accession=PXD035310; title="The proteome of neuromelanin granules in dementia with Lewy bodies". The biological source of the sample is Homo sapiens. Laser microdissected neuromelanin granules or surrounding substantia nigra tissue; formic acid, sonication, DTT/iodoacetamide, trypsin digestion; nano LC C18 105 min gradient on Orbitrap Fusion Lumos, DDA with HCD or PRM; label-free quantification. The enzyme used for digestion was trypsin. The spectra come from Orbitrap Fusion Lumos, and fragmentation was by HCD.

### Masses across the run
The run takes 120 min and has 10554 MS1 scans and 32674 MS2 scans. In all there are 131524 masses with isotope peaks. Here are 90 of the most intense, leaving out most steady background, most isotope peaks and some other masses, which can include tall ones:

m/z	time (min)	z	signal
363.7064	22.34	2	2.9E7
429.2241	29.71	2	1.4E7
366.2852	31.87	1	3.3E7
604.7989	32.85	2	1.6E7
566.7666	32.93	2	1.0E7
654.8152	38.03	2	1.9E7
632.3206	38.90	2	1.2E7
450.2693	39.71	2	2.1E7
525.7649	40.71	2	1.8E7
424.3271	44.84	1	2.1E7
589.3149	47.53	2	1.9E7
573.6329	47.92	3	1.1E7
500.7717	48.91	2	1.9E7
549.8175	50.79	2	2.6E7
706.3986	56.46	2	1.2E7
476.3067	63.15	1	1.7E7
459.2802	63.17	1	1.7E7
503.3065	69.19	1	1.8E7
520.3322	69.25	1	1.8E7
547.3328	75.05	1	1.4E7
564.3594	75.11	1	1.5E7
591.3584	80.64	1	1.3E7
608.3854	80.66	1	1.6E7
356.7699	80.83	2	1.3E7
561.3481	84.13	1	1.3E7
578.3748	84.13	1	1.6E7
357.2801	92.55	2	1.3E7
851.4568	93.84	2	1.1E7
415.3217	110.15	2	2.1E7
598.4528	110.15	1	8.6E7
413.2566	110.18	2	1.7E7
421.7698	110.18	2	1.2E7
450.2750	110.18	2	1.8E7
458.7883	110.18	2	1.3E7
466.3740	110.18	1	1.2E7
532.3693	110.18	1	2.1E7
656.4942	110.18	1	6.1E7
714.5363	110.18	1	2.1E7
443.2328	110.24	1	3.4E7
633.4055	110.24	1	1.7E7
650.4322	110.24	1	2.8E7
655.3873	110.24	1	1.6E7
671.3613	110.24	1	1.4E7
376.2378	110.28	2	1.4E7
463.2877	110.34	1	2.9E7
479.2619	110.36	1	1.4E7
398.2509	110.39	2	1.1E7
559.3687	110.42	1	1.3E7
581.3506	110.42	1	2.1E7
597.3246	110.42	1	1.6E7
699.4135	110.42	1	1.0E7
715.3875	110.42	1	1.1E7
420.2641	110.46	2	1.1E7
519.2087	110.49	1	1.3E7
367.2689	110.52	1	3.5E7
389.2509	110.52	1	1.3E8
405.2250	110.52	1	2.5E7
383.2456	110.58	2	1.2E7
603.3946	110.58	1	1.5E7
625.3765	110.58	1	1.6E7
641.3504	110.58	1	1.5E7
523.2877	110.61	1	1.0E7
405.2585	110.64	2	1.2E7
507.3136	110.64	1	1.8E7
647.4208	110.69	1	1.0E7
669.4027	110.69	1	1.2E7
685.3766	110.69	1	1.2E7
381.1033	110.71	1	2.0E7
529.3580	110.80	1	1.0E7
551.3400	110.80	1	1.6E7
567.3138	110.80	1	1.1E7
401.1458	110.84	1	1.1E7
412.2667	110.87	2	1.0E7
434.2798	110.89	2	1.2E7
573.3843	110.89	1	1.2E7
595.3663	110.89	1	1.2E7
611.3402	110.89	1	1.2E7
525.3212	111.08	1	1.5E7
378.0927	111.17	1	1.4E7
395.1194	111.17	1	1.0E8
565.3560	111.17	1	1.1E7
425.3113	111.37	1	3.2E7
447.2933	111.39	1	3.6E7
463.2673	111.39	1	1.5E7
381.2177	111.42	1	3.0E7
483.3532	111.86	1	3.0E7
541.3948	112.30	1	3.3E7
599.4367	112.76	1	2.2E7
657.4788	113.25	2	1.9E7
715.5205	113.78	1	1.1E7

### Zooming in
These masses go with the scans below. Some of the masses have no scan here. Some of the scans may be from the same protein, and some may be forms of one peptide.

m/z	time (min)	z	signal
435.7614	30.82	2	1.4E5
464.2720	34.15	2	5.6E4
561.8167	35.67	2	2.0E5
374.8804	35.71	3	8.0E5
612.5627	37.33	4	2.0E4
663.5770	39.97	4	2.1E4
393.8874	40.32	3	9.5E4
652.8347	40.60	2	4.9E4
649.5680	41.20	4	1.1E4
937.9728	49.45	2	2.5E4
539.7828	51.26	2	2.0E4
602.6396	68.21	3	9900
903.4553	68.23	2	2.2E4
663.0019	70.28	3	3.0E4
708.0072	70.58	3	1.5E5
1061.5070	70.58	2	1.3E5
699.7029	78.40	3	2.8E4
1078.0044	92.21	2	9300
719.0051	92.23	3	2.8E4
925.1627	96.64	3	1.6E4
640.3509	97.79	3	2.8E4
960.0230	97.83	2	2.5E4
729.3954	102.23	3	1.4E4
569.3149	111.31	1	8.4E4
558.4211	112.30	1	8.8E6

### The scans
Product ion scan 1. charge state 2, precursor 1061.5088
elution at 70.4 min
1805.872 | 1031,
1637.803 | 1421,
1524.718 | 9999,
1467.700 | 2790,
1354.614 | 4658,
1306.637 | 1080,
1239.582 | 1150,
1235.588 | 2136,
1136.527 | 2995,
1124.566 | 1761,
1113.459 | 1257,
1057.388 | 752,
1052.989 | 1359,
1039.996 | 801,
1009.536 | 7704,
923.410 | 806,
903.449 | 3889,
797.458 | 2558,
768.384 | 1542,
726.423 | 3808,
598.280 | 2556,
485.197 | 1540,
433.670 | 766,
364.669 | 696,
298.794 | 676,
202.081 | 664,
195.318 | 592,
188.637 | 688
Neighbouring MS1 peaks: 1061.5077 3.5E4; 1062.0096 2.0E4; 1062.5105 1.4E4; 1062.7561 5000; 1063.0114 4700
Peptide: NSDPALGLDDDPDAPAAQLAR 0.99
Protein: ProSAAS (PCSK1N, Q9UHG2)
Peaks accounted for:
202.081: b2
485.197: b5
598.280: b6
726.423: y7
768.384: b8
797.458: y8
903.449: y18 2+
1009.536: y10
1052.989: p-NH3 2+
1113.459: b11
1124.566: y11
1239.582: y12
1354.614: y13
1467.700: y14
1524.718: y15
1637.803: y16

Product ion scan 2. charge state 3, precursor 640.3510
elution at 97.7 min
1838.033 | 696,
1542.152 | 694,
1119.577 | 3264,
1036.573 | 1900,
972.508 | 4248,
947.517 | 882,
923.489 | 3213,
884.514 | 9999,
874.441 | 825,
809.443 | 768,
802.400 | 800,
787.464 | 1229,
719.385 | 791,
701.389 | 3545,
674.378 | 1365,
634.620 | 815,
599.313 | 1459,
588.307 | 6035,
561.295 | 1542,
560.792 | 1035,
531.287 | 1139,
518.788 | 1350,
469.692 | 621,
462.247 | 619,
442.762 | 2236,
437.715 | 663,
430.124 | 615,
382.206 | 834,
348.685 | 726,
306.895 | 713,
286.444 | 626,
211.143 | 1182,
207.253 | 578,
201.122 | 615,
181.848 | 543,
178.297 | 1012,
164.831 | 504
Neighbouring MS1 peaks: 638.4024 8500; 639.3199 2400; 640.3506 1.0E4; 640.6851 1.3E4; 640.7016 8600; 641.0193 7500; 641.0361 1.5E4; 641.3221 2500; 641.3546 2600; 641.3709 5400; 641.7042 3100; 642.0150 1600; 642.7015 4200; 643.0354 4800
Peptide: LPGPPDAPGAVFVLGGEGLR 0.90
Protein: Chronophin (PDXP, Q96GD0)
Peaks accounted for:
211.143: b2
531.287: y5
588.307: y6
701.389: y7
802.400: b9
947.517: y9
972.508: b11
1119.577: b12

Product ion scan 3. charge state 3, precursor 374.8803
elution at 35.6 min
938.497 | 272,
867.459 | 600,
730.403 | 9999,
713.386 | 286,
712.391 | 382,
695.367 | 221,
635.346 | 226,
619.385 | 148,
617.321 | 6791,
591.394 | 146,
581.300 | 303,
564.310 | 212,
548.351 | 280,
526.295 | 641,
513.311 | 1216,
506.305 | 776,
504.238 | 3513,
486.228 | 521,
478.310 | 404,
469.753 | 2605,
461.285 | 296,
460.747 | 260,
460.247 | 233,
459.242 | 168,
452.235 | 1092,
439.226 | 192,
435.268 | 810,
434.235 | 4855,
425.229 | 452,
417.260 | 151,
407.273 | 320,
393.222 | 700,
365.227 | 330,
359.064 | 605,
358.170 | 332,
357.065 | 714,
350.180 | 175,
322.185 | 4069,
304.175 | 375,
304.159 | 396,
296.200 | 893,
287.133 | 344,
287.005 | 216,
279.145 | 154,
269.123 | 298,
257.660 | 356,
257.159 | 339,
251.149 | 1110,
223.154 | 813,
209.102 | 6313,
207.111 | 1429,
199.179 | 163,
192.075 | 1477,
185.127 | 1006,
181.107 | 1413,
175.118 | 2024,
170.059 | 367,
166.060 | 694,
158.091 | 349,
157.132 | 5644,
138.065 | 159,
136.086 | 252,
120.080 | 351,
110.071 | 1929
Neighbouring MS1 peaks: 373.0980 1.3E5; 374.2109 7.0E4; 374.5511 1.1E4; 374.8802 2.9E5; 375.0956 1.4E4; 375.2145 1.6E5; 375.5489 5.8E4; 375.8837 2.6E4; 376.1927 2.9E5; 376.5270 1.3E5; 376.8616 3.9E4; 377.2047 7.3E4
Peptide: ALAHLLEAER 0.99
Protein: ProSAAS (PCSK1N, Q9UHG2)
Peaks accounted for:
110.071: imm(H)
157.132: a2
158.091: y1-NH3
175.118: y1
181.107: AH-CO internal
185.127: b2
209.102: AH internal
223.154: HL-CO internal
251.149: HL internal
287.133: y2-NH3
304.159: y2
322.185: LAH internal
358.170: y3-NH3
365.227: a4
393.222: b4
425.229: y7-H2O 2+
434.235: y7 2+
435.268: LAHL internal
460.747: y8-H2O 2+
469.753: y8 2+
478.310: a5
486.228: y4-H2O
504.238: y4
506.305: b5
526.295: y9 2+
591.394: a6
617.321: y5
619.385: b6
712.391: y6-H2O
730.403: y6
867.459: y7
938.497: y8

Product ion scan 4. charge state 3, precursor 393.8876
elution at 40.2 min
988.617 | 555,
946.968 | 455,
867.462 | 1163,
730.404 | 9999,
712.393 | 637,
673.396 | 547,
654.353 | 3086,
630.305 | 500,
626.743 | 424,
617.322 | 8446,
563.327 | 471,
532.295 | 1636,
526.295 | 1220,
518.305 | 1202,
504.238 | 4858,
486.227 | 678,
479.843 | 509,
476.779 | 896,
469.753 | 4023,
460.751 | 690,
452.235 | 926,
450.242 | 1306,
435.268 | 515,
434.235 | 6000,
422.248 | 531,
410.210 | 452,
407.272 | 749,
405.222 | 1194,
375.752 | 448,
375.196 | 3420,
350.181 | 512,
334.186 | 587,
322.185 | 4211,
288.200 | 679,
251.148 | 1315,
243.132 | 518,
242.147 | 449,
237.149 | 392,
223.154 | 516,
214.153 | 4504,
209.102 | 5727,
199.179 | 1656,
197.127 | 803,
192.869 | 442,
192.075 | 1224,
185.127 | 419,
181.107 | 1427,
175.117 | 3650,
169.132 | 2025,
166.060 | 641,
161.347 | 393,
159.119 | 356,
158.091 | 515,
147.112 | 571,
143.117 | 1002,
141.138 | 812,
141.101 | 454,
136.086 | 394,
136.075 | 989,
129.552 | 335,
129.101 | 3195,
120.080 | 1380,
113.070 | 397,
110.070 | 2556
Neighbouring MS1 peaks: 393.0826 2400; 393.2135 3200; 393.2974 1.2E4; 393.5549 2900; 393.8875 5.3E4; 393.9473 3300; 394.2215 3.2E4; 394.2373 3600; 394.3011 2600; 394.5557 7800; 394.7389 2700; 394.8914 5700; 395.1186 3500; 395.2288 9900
Against scan 3, this peptide measures about 57.02 Da heavier. Shared peaks include that scan's y1, y4, y5, y6, y7, y7 2+, y8 2+ and y9 2+. Shifted by that mass: that scan's b2 to 242.147, b4 to 450.242, b5 to 563.327.
Peptide: [Carbamidomethyl]-ALAHLLEAER 0.85
Protein: ProSAAS (PCSK1N, Q9UHG2)
Peaks accounted for:
110.070: imm(H)
158.091: y1-NH3
175.117: y1
181.107: AH-CO internal
185.127: LA internal
209.102: AH internal
214.153: a2
223.154: HL-CO internal
242.147: b2
243.132: LE internal
251.148: HL internal
322.185: LAH internal
375.196: y3
422.248: a4
434.235: y7 2+
435.268: LAHL internal
450.242: b4
460.751: y8-H2O 2+
469.753: y8 2+
486.227: y4-H2O
504.238: y4
526.295: y9 2+
563.327: b5
617.322: y5
712.393: y6-H2O
730.404: y6
867.462: y7

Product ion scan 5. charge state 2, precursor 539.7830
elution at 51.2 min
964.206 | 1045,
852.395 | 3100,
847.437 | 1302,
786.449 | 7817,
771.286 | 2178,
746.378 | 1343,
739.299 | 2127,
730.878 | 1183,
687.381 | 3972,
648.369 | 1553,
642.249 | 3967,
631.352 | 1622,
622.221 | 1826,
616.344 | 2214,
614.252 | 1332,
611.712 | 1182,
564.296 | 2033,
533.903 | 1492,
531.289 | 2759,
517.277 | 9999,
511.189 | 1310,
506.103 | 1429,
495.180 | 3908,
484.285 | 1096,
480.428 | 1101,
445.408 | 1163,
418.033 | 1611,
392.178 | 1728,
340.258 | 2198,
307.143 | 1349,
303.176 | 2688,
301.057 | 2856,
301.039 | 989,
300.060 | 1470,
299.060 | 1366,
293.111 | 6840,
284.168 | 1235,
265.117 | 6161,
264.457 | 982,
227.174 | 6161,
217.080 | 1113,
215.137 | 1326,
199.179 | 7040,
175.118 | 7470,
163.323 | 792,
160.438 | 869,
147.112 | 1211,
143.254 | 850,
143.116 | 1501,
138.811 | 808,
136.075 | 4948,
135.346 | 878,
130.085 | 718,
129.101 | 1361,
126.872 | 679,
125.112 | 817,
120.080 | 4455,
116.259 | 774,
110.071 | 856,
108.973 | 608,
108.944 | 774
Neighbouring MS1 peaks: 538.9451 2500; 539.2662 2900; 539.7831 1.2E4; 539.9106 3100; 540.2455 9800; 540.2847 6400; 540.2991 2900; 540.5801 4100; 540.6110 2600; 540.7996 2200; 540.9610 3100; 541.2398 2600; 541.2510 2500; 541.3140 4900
Peptide: YEVAVPLC[Carbamidomethyl]K 0.95
Protein: Kinesin light chain 1 (KLC1, Q07866) (or a close relative)
Peaks accounted for:
129.101: y1-H2O
130.085: y1-NH3
136.075: imm(Y)
147.112: y1
265.117: a2
293.111: b2
307.143: y2
392.178: b3
517.277: y4
616.344: y5
687.381: y6
786.449: y7

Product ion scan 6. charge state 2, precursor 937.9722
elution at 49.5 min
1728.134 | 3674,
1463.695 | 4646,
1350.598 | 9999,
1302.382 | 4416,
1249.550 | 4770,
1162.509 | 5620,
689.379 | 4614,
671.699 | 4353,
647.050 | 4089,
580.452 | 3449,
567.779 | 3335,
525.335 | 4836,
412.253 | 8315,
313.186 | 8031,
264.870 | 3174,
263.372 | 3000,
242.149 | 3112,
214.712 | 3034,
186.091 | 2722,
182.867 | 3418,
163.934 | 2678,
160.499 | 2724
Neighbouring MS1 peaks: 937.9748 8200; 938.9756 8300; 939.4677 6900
Peptide: [Carbamidomethyl]-AIAVLTSGGDAQGM[Oxidation]NAAVR 0.40
Protein: ATP-dependent 6-phosphofructokinase, muscle type (PFKM, P08237), if the peptide is right
Peaks accounted for:
242.149: b2
313.186: b3
412.253: b4
525.335: b5
1162.509: y12
1249.550: y13
1350.598: y14
1463.695: y15

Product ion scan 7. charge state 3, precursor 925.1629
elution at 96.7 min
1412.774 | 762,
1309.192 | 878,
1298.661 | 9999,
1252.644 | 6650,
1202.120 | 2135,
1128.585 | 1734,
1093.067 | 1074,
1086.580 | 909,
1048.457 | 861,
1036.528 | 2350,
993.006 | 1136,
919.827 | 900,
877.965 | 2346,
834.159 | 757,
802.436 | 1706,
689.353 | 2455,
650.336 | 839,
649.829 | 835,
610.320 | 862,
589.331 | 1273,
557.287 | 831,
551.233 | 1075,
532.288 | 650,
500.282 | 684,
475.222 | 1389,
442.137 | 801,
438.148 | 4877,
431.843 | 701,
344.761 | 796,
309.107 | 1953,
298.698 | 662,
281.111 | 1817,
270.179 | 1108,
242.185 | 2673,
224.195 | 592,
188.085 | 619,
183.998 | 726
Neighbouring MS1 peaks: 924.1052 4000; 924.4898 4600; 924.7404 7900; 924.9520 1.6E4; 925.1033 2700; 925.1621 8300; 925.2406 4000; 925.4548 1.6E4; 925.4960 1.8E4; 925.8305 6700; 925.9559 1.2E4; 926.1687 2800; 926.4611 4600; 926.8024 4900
Peptide: [Carbamidomethyl]-VLTFALSEEVRPQDTVSVIGGVAGGSK 0.30
Protein: Puromycin-sensitive aminopeptidase (NPEPPS, P55786), if the peptide is right
Peaks accounted for:
242.185: a2
270.179: b2
500.282: b4-H2O
589.331: b5
993.006: y20 2+
1036.528: y21 2+
1093.067: y22 2+
1128.585: b21 2+
1202.120: y24 2+
1252.644: y25 2+
1309.192: y26 2+

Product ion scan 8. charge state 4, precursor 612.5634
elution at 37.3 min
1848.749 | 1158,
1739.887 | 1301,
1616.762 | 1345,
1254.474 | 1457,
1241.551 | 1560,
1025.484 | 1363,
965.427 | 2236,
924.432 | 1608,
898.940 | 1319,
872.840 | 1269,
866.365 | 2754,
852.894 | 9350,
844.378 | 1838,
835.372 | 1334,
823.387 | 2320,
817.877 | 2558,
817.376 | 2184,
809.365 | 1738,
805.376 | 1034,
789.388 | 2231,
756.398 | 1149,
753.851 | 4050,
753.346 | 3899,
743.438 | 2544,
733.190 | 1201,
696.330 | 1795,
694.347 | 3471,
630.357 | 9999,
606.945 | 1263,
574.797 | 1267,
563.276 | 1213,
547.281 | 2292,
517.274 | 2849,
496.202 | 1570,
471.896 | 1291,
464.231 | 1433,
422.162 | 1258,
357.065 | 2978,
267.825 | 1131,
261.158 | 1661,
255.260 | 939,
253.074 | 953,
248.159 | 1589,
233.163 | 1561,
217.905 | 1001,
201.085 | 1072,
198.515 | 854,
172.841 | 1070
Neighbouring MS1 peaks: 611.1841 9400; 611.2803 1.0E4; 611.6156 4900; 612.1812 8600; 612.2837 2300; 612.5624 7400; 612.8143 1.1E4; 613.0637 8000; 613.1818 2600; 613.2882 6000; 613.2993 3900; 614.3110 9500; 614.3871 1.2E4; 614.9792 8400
Peptide: KPYQLIAQDNETEKPIDSETK 0.90
Protein: Excitatory amino acid transporter 1 (SLC1A3, P43003)
Peaks accounted for:
248.159: y2
464.231: y4
517.274: b4
630.357: b5
743.438: b6
753.346: y13 2+
753.851: y13 2+ isotope
789.388: y7
817.376: y14 2+
817.877: y14 2+ isotope
844.378: y15-NH3 2+
852.894: y15 2+

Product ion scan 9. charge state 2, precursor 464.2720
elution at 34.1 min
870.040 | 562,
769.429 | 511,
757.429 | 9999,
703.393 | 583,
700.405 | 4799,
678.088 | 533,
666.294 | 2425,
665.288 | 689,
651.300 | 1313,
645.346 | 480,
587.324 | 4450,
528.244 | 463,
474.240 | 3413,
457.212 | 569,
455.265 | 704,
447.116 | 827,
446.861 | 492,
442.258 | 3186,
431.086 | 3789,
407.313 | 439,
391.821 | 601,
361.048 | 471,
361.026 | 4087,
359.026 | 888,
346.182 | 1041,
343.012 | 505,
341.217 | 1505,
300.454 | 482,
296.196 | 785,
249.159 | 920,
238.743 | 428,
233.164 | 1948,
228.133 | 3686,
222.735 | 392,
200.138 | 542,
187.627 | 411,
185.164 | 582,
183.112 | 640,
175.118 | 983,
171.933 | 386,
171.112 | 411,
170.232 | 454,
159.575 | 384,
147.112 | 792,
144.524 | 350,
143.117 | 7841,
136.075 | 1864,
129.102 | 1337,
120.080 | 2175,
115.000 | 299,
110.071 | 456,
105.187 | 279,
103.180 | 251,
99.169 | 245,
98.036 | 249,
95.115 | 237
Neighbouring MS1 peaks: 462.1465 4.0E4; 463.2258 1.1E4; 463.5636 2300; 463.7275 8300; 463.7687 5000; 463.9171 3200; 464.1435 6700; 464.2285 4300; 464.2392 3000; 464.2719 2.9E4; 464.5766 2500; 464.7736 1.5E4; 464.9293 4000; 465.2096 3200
Peptide: [Carbamidomethyl]-IGLIQGNR 0.85
Protein: ATP-dependent 6-phosphofructokinase, muscle type (PFKM, P08237)
Peaks accounted for:
143.117: a1
171.112: b1
175.118: y1
200.138: a2
228.133: b2
341.217: b3
346.182: y3
455.265: p-H2O 2+
457.212: y4-NH3
474.240: y4
587.324: y5
700.405: y6
757.429: y7

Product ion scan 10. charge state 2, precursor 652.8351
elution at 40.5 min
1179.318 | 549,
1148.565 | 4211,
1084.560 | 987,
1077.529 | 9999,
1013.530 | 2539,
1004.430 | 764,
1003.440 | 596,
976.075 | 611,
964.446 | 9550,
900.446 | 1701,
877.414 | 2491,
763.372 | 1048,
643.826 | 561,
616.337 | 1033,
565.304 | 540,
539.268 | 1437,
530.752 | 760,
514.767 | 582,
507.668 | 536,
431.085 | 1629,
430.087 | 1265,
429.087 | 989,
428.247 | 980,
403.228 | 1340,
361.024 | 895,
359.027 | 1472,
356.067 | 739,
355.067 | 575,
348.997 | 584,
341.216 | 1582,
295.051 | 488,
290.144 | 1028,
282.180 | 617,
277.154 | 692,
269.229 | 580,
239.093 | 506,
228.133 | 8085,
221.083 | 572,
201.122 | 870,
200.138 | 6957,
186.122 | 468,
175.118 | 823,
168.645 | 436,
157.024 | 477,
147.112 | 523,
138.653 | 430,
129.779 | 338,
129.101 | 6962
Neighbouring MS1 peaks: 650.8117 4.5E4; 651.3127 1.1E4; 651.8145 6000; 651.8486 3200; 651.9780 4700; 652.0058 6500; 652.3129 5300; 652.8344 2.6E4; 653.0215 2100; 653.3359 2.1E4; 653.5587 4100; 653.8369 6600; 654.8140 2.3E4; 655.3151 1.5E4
Peptide: [Carbamidomethyl]-VALSNM[Oxidation]NVIDR 0.80
Protein: Puromycin-sensitive aminopeptidase (NPEPPS, P55786) (or a close relative), if the peptide is right
Peaks accounted for:
129.101: a1
175.118: y1
200.138: a2
201.122: LS internal
228.133: b2
290.144: y2
341.216: b3
403.228: y3
428.247: b4
530.752: y9-NH3 2+
539.268: y9 2+
616.337: y5
643.826: p-H2O 2+
763.372: y6
877.414: y7
900.446: y8-CH4SO
964.446: y8
1013.530: y9-CH4SO
1077.529: y9
1148.565: y10

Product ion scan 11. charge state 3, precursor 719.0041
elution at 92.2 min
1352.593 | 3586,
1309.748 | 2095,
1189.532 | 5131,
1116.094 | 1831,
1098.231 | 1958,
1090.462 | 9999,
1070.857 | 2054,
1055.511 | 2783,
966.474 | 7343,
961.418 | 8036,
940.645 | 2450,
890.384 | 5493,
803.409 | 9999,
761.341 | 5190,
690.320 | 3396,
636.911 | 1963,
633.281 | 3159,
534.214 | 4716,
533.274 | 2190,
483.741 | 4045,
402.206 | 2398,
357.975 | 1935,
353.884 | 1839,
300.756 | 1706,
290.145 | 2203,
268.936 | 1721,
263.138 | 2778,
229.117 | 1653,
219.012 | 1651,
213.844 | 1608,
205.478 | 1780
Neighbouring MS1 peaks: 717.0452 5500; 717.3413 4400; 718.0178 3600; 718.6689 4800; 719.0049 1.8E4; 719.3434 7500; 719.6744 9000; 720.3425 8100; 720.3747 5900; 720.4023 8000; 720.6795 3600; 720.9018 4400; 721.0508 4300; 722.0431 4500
Peptide: QM[Oxidation]GFPLIYVEAEQVEDDR 0.99
Protein: Puromycin-sensitive aminopeptidase (NPEPPS, P55786)
Peaks accounted for:
229.117: VE internal
263.138: YV internal
290.145: y2
534.214: y4
633.281: y5
690.320: b6
761.341: y6
803.409: b7
890.384: y7
961.418: y8
966.474: b8
1090.462: y9
1189.532: y10
1352.593: y11

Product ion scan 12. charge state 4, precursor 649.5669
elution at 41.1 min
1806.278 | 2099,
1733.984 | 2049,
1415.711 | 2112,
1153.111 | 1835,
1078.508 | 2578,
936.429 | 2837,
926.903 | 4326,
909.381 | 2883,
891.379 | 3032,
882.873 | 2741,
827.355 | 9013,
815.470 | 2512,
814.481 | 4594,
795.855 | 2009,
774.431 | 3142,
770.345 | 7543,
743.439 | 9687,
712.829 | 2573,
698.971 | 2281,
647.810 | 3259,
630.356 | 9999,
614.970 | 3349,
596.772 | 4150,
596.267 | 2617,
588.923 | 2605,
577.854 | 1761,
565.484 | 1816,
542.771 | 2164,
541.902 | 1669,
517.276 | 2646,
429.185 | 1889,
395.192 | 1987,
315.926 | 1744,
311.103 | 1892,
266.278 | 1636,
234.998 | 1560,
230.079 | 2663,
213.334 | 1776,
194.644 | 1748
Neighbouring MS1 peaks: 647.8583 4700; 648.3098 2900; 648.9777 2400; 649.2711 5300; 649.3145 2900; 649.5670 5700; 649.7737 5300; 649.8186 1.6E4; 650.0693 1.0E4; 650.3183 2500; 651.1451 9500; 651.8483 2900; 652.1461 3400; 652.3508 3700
Against scan 8, this peptide measures about 148.01 Da heavier. Shared peaks include that scan's b4, b5 and b6. Moved by the same mass, divided by the ion's charge: that scan's y13 2+ to 827.355 (y14 2+ here), y14 2+ to 891.379 (y15 2+ here), y15 2+ to 926.903 (y16 2+ here).
Peptide: KPYQLIAQDN[Deamidated]ETEKPIDSETKM[Oxidation] 0.80
Protein: Excitatory amino acid transporter 1 (SLC1A3, P43003), if the peptide is right
Peaks accounted for:
395.192: y3
517.276: b4
630.356: b5
647.810: y11 2+
743.439: b6
814.481: b7
827.355: y14 2+
882.873: y15-NH3 2+
891.379: y15 2+
926.903: y16 2+
936.429: y8

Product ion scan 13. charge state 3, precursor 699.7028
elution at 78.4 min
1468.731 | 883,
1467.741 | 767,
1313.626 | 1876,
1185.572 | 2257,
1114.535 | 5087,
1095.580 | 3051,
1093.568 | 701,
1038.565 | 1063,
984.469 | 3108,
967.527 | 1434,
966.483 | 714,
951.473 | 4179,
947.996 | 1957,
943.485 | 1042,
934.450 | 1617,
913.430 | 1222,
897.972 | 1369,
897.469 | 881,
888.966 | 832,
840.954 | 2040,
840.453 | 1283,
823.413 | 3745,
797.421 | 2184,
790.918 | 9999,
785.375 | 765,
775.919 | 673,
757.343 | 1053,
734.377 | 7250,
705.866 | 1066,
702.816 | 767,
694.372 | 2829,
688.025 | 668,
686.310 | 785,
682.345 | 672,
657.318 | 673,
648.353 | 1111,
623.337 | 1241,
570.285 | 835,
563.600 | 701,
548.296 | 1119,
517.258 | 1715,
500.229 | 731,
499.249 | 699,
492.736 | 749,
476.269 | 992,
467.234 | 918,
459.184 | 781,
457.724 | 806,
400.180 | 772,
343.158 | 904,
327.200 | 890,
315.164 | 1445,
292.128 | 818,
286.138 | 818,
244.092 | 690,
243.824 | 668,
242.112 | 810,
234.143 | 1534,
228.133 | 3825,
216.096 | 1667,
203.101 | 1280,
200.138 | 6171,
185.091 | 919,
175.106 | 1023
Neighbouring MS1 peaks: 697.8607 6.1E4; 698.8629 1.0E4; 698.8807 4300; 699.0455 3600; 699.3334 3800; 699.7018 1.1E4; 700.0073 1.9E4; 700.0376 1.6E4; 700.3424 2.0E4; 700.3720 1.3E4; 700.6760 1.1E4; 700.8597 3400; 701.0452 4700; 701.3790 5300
Peptide: TTTNVLGDSLGAGIVEH[Carbamidomethyl]LSR 0.60 or TTTNVLGDSLGAGIVE[Carbamidomethyl]HLSR 0.15
Localization is not certain.
Protein: Excitatory amino acid transporter 1 (SLC1A3, P43003), if the peptide is right
Fragments explained for the leading candidate:
175.106: a2
185.091: b2-H2O
203.101: b2
286.138: b3-H2O
315.164: TNV internal
327.200: NVL internal
400.180: b4-H2O
499.249: b5-H2O
500.229: b5-NH3
517.258: b5
548.296: y10 2+
648.353: y12 2+
705.866: y13 2+
734.377: y14 2+
790.918: y15 2+
797.421: y6
840.453: y16 2+
840.954: y16 2+ isotope
888.966: y17-NH3 2+
897.469: y17 2+
897.972: y17 2+ isotope
947.996: y18 2+
967.527: y8
1038.565: y9
1095.580: y10
1467.741: y14

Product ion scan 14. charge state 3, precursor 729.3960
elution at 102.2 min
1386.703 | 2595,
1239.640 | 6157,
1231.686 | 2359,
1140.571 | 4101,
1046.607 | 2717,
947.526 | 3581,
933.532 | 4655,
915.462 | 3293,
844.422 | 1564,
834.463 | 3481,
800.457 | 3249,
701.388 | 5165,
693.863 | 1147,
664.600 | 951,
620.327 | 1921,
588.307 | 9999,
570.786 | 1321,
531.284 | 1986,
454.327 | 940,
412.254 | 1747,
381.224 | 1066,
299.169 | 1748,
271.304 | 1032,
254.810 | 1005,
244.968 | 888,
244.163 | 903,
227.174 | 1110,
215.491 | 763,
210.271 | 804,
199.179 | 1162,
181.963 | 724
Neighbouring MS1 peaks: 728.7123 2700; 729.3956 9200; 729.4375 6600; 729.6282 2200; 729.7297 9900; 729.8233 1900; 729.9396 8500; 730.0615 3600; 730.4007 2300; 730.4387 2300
Relative to scan 2, the neutral mass is about 267.13 Da heavier. The peaks in common include scan 2's y5, y6, y7 and y9. Shifted by that mass: scan 2's b11 to 1239.640 (b13 here), b12 to 1386.703 (b14 here).
Peptide: [Gln->pyro-Glu]-QRLPGPPDAPGAVFVLGGEGLR 0.90
Protein: Chronophin (PDXP, Q96GD0)
Peaks accounted for:
381.224: b3
531.284: y5
570.786: b12 2+
588.307: y6
620.327: b13 2+
693.863: b14 2+
701.388: y7
800.457: y8
844.422: b8
915.462: b9
947.526: y9
1140.571: b12
1239.640: b13
1386.703: b14
Likely co-fragmented peptide: LIGQIVSSITASLR (2+), giving b2 227.174, b4 412.254, y8 834.463, y9 933.532, y10 1046.607, y12 1231.686

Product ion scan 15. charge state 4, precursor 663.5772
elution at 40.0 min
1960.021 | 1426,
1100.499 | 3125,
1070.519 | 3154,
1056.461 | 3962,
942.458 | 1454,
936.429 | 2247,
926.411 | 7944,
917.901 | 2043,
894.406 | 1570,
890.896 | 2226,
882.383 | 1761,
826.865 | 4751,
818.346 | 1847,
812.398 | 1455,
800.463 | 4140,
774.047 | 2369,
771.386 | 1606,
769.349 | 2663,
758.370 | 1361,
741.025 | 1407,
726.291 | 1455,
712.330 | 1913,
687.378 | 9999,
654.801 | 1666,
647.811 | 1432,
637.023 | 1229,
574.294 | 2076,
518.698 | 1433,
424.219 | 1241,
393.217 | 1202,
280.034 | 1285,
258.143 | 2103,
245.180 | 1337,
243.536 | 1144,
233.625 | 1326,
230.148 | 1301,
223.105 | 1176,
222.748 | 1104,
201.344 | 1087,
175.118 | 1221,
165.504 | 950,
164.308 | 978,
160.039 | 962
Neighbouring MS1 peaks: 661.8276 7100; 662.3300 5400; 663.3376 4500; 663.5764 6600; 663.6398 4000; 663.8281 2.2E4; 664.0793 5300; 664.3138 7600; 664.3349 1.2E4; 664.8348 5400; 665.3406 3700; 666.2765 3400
Peptide: [Carbamidomethyl]-KPYQLIAQDNETEKPIDSETKM[Oxidation] 0.30
Protein: Excitatory amino acid transporter 1 (SLC1A3, P43003), if the peptide is right
Peaks accounted for:
230.148: y2-CH4SO
258.143: EK internal
574.294: b4
647.811: y11 2+
687.378: b5
712.330: y12 2+
726.291: y6
769.349: y13 2+
800.463: b6
818.346: y14-NH3 2+
826.865: y14 2+
882.383: y15-NH3 2+
890.896: y15 2+
894.406: y16-CH4SO 2+
917.901: y16-NH3 2+
926.411: y16 2+
936.429: y8

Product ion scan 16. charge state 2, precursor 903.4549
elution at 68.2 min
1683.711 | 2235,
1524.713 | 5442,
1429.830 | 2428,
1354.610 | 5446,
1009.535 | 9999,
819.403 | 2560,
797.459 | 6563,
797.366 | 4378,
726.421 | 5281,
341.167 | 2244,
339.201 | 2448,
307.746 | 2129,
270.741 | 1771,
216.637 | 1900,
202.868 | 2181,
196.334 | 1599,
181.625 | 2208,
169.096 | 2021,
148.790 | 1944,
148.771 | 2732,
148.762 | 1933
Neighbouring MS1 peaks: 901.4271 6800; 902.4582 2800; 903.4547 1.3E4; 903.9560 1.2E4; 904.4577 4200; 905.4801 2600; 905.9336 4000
Compared with scan 1, this peptide measures about 316.11 Da lighter. The peaks in common include scan 1's y7, y8, y10, y13 and y15. Moved by the same mass: that scan's b11 to 797.366 (b8 here).
Peptide: PALGLDDDPDAPAAQLAR 0.90
Protein: ProSAAS (PCSK1N, Q9UHG2)
Peaks accounted for:
169.096: b2
339.201: b4
726.421: y7
797.366: b8
797.459: y8
819.403: y16 2+
1009.535: y10
1354.610: y13
1524.713: y15

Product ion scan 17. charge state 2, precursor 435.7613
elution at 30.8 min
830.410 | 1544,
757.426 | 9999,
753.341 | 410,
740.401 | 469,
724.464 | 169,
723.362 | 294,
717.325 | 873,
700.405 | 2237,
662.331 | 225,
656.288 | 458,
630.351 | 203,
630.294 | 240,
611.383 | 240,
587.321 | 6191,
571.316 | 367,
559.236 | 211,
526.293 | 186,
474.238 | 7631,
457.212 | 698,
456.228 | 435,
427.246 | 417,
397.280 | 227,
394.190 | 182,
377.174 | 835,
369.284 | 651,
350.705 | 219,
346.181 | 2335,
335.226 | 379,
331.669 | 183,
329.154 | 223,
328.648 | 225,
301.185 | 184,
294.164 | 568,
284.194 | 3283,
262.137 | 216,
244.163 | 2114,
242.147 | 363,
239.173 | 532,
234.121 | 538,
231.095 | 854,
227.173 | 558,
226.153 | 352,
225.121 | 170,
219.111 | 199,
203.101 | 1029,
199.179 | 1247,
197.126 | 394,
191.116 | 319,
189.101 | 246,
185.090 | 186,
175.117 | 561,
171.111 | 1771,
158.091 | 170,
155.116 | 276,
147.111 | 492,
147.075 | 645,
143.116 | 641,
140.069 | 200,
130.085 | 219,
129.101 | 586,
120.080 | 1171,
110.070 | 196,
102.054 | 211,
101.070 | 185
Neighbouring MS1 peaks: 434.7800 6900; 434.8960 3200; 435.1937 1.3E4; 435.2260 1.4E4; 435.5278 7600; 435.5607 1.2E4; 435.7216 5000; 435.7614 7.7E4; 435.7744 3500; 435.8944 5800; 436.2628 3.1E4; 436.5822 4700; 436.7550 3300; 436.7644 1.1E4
Against scan 9, this peptide measures about 57.02 Da lighter. Shared peaks include scan 9's y1, y3, y4, y5, y6 and y7. Shifted by that mass: that scan's b2 to 171.111, b3 to 284.194.
Peptide: IGLIQGNR 0.99
Protein: ATP-dependent 6-phosphofructokinase, muscle type (PFKM, P08237)
Peaks accounted for:
101.070: imm(Q)
143.116: a2
158.091: y1-NH3
171.111: b2
175.117: y1
199.179: LI-CO internal
227.173: LI internal
242.147: IQ internal
284.194: b3
294.164: y5 2+
329.154: y3-NH3
346.181: y3
350.705: y6 2+
369.284: a4
397.280: b4
427.246: p-NH3 2+
456.228: y4-H2O
457.212: y4-NH3
474.238: y4
587.321: y5
700.405: y6
740.401: y7-NH3
757.426: y7

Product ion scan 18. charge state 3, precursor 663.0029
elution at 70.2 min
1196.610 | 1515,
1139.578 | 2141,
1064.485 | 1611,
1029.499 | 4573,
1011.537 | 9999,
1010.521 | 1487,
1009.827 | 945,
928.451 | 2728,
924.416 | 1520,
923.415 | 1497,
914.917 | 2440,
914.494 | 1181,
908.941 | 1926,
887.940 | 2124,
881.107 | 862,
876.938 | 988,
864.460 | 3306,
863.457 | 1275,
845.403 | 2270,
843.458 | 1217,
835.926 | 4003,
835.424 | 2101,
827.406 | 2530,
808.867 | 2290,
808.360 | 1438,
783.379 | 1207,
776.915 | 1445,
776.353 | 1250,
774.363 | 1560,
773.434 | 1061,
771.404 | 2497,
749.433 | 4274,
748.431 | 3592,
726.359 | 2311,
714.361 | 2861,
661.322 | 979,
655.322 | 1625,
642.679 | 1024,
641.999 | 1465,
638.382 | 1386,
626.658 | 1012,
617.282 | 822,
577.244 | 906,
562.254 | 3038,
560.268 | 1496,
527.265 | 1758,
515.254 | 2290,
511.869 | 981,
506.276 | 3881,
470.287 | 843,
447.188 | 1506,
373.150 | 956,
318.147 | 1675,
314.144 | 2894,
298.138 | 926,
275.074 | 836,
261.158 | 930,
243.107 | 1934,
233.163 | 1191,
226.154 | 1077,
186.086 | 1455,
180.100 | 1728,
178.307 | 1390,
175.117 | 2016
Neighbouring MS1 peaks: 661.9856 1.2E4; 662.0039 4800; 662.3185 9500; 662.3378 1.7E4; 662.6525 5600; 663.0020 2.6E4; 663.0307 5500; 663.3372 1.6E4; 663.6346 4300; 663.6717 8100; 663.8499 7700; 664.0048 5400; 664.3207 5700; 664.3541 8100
Peptide: [Carbamidomethyl]-IM[Oxidation]EIVDAITTTAQSHQR 0.90
Protein: ATP-dependent 6-phosphofructokinase, muscle type (PFKM, P08237)
Peaks accounted for:
175.117: y1
318.147: b2
447.188: b3
515.254: y9 2+
527.265: y4
560.268: b4
655.322: y5
714.361: y13 2+
726.359: y6
774.363: b6
827.406: y7
835.424: y15 2+
835.926: y15 2+ isotope
845.403: b7
876.938: y16-CH4SO 2+
908.941: y16 2+
928.451: y8
1029.499: y9

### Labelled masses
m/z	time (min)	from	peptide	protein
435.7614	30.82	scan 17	IGLIQGNR	PFKM
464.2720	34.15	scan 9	[Carbamidomethyl]-IGLIQGNR	PFKM
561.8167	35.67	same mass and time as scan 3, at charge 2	ALAHLLEAER	PCSK1N
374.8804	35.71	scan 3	ALAHLLEAER	PCSK1N
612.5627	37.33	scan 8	KPYQLIAQDNETEKPIDSETK	SLC1A3
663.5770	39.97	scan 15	[Carbamidomethyl]-KPYQLIAQDNETEKPIDSETKM[Oxidation] (only a guess)	SLC1A3, if the peptide is right
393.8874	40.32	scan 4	[Carbamidomethyl]-ALAHLLEAER	PCSK1N
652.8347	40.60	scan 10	[Carbamidomethyl]-VALSNM[Oxidation]NVIDR (uncertain)	NPEPPS (or a close relative), if the peptide is right
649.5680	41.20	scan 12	KPYQLIAQDN[Deamidated]ETEKPIDSETKM[Oxidation] (uncertain)	SLC1A3, if the peptide is right
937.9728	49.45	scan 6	[Carbamidomethyl]-AIAVLTSGGDAQGM[Oxidation]NAAVR (only a guess)	PFKM, if the peptide is right
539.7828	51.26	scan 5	YEVAVPLC[Carbamidomethyl]K	KLC1 (or a close relative)
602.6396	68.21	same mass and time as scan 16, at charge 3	PALGLDDDPDAPAAQLAR	PCSK1N
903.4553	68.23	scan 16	PALGLDDDPDAPAAQLAR	PCSK1N
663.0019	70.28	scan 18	[Carbamidomethyl]-IM[Oxidation]EIVDAITTTAQSHQR	PFKM
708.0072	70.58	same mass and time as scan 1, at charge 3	NSDPALGLDDDPDAPAAQLAR	PCSK1N
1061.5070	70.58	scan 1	NSDPALGLDDDPDAPAAQLAR	PCSK1N
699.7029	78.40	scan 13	TTTNVLGDSLGAGIVEH[Carbamidomethyl]LSR (uncertain)	SLC1A3, if the peptide is right
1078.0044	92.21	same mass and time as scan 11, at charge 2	QM[Oxidation]GFPLIYVEAEQVEDDR	NPEPPS
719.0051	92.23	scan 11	QM[Oxidation]GFPLIYVEAEQVEDDR	NPEPPS
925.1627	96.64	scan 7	[Carbamidomethyl]-VLTFALSEEVRPQDTVSVIGGVAGGSK (only a guess)	NPEPPS, if the peptide is right
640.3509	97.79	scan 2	LPGPPDAPGAVFVLGGEGLR	PDXP
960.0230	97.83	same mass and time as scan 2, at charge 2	LPGPPDAPGAVFVLGGEGLR	PDXP
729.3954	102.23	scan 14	[Gln->pyro-Glu]-QRLPGPPDAPGAVFVLGGEGLR	PDXP
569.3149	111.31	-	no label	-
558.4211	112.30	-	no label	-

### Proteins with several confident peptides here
- Scans 1, 3, 4 and 16: 3 peptides of ProSAAS (PCSK1N, Q9UHG2). These scans cover residues 78-87 and 118-138 of its 260 residues.
- Scans 2 and 14: 2 peptides of Chronophin (PDXP, Q96GD0). These scans cover residues 98-119 of its 296 residues.
- Scans 9, 17 and 18: 2 peptides of ATP-dependent 6-phosphofructokinase, muscle type (PFKM, P08237). These scans cover residues 185-201 and 425-432 of its 780 residues. Scan 6 may belong here too.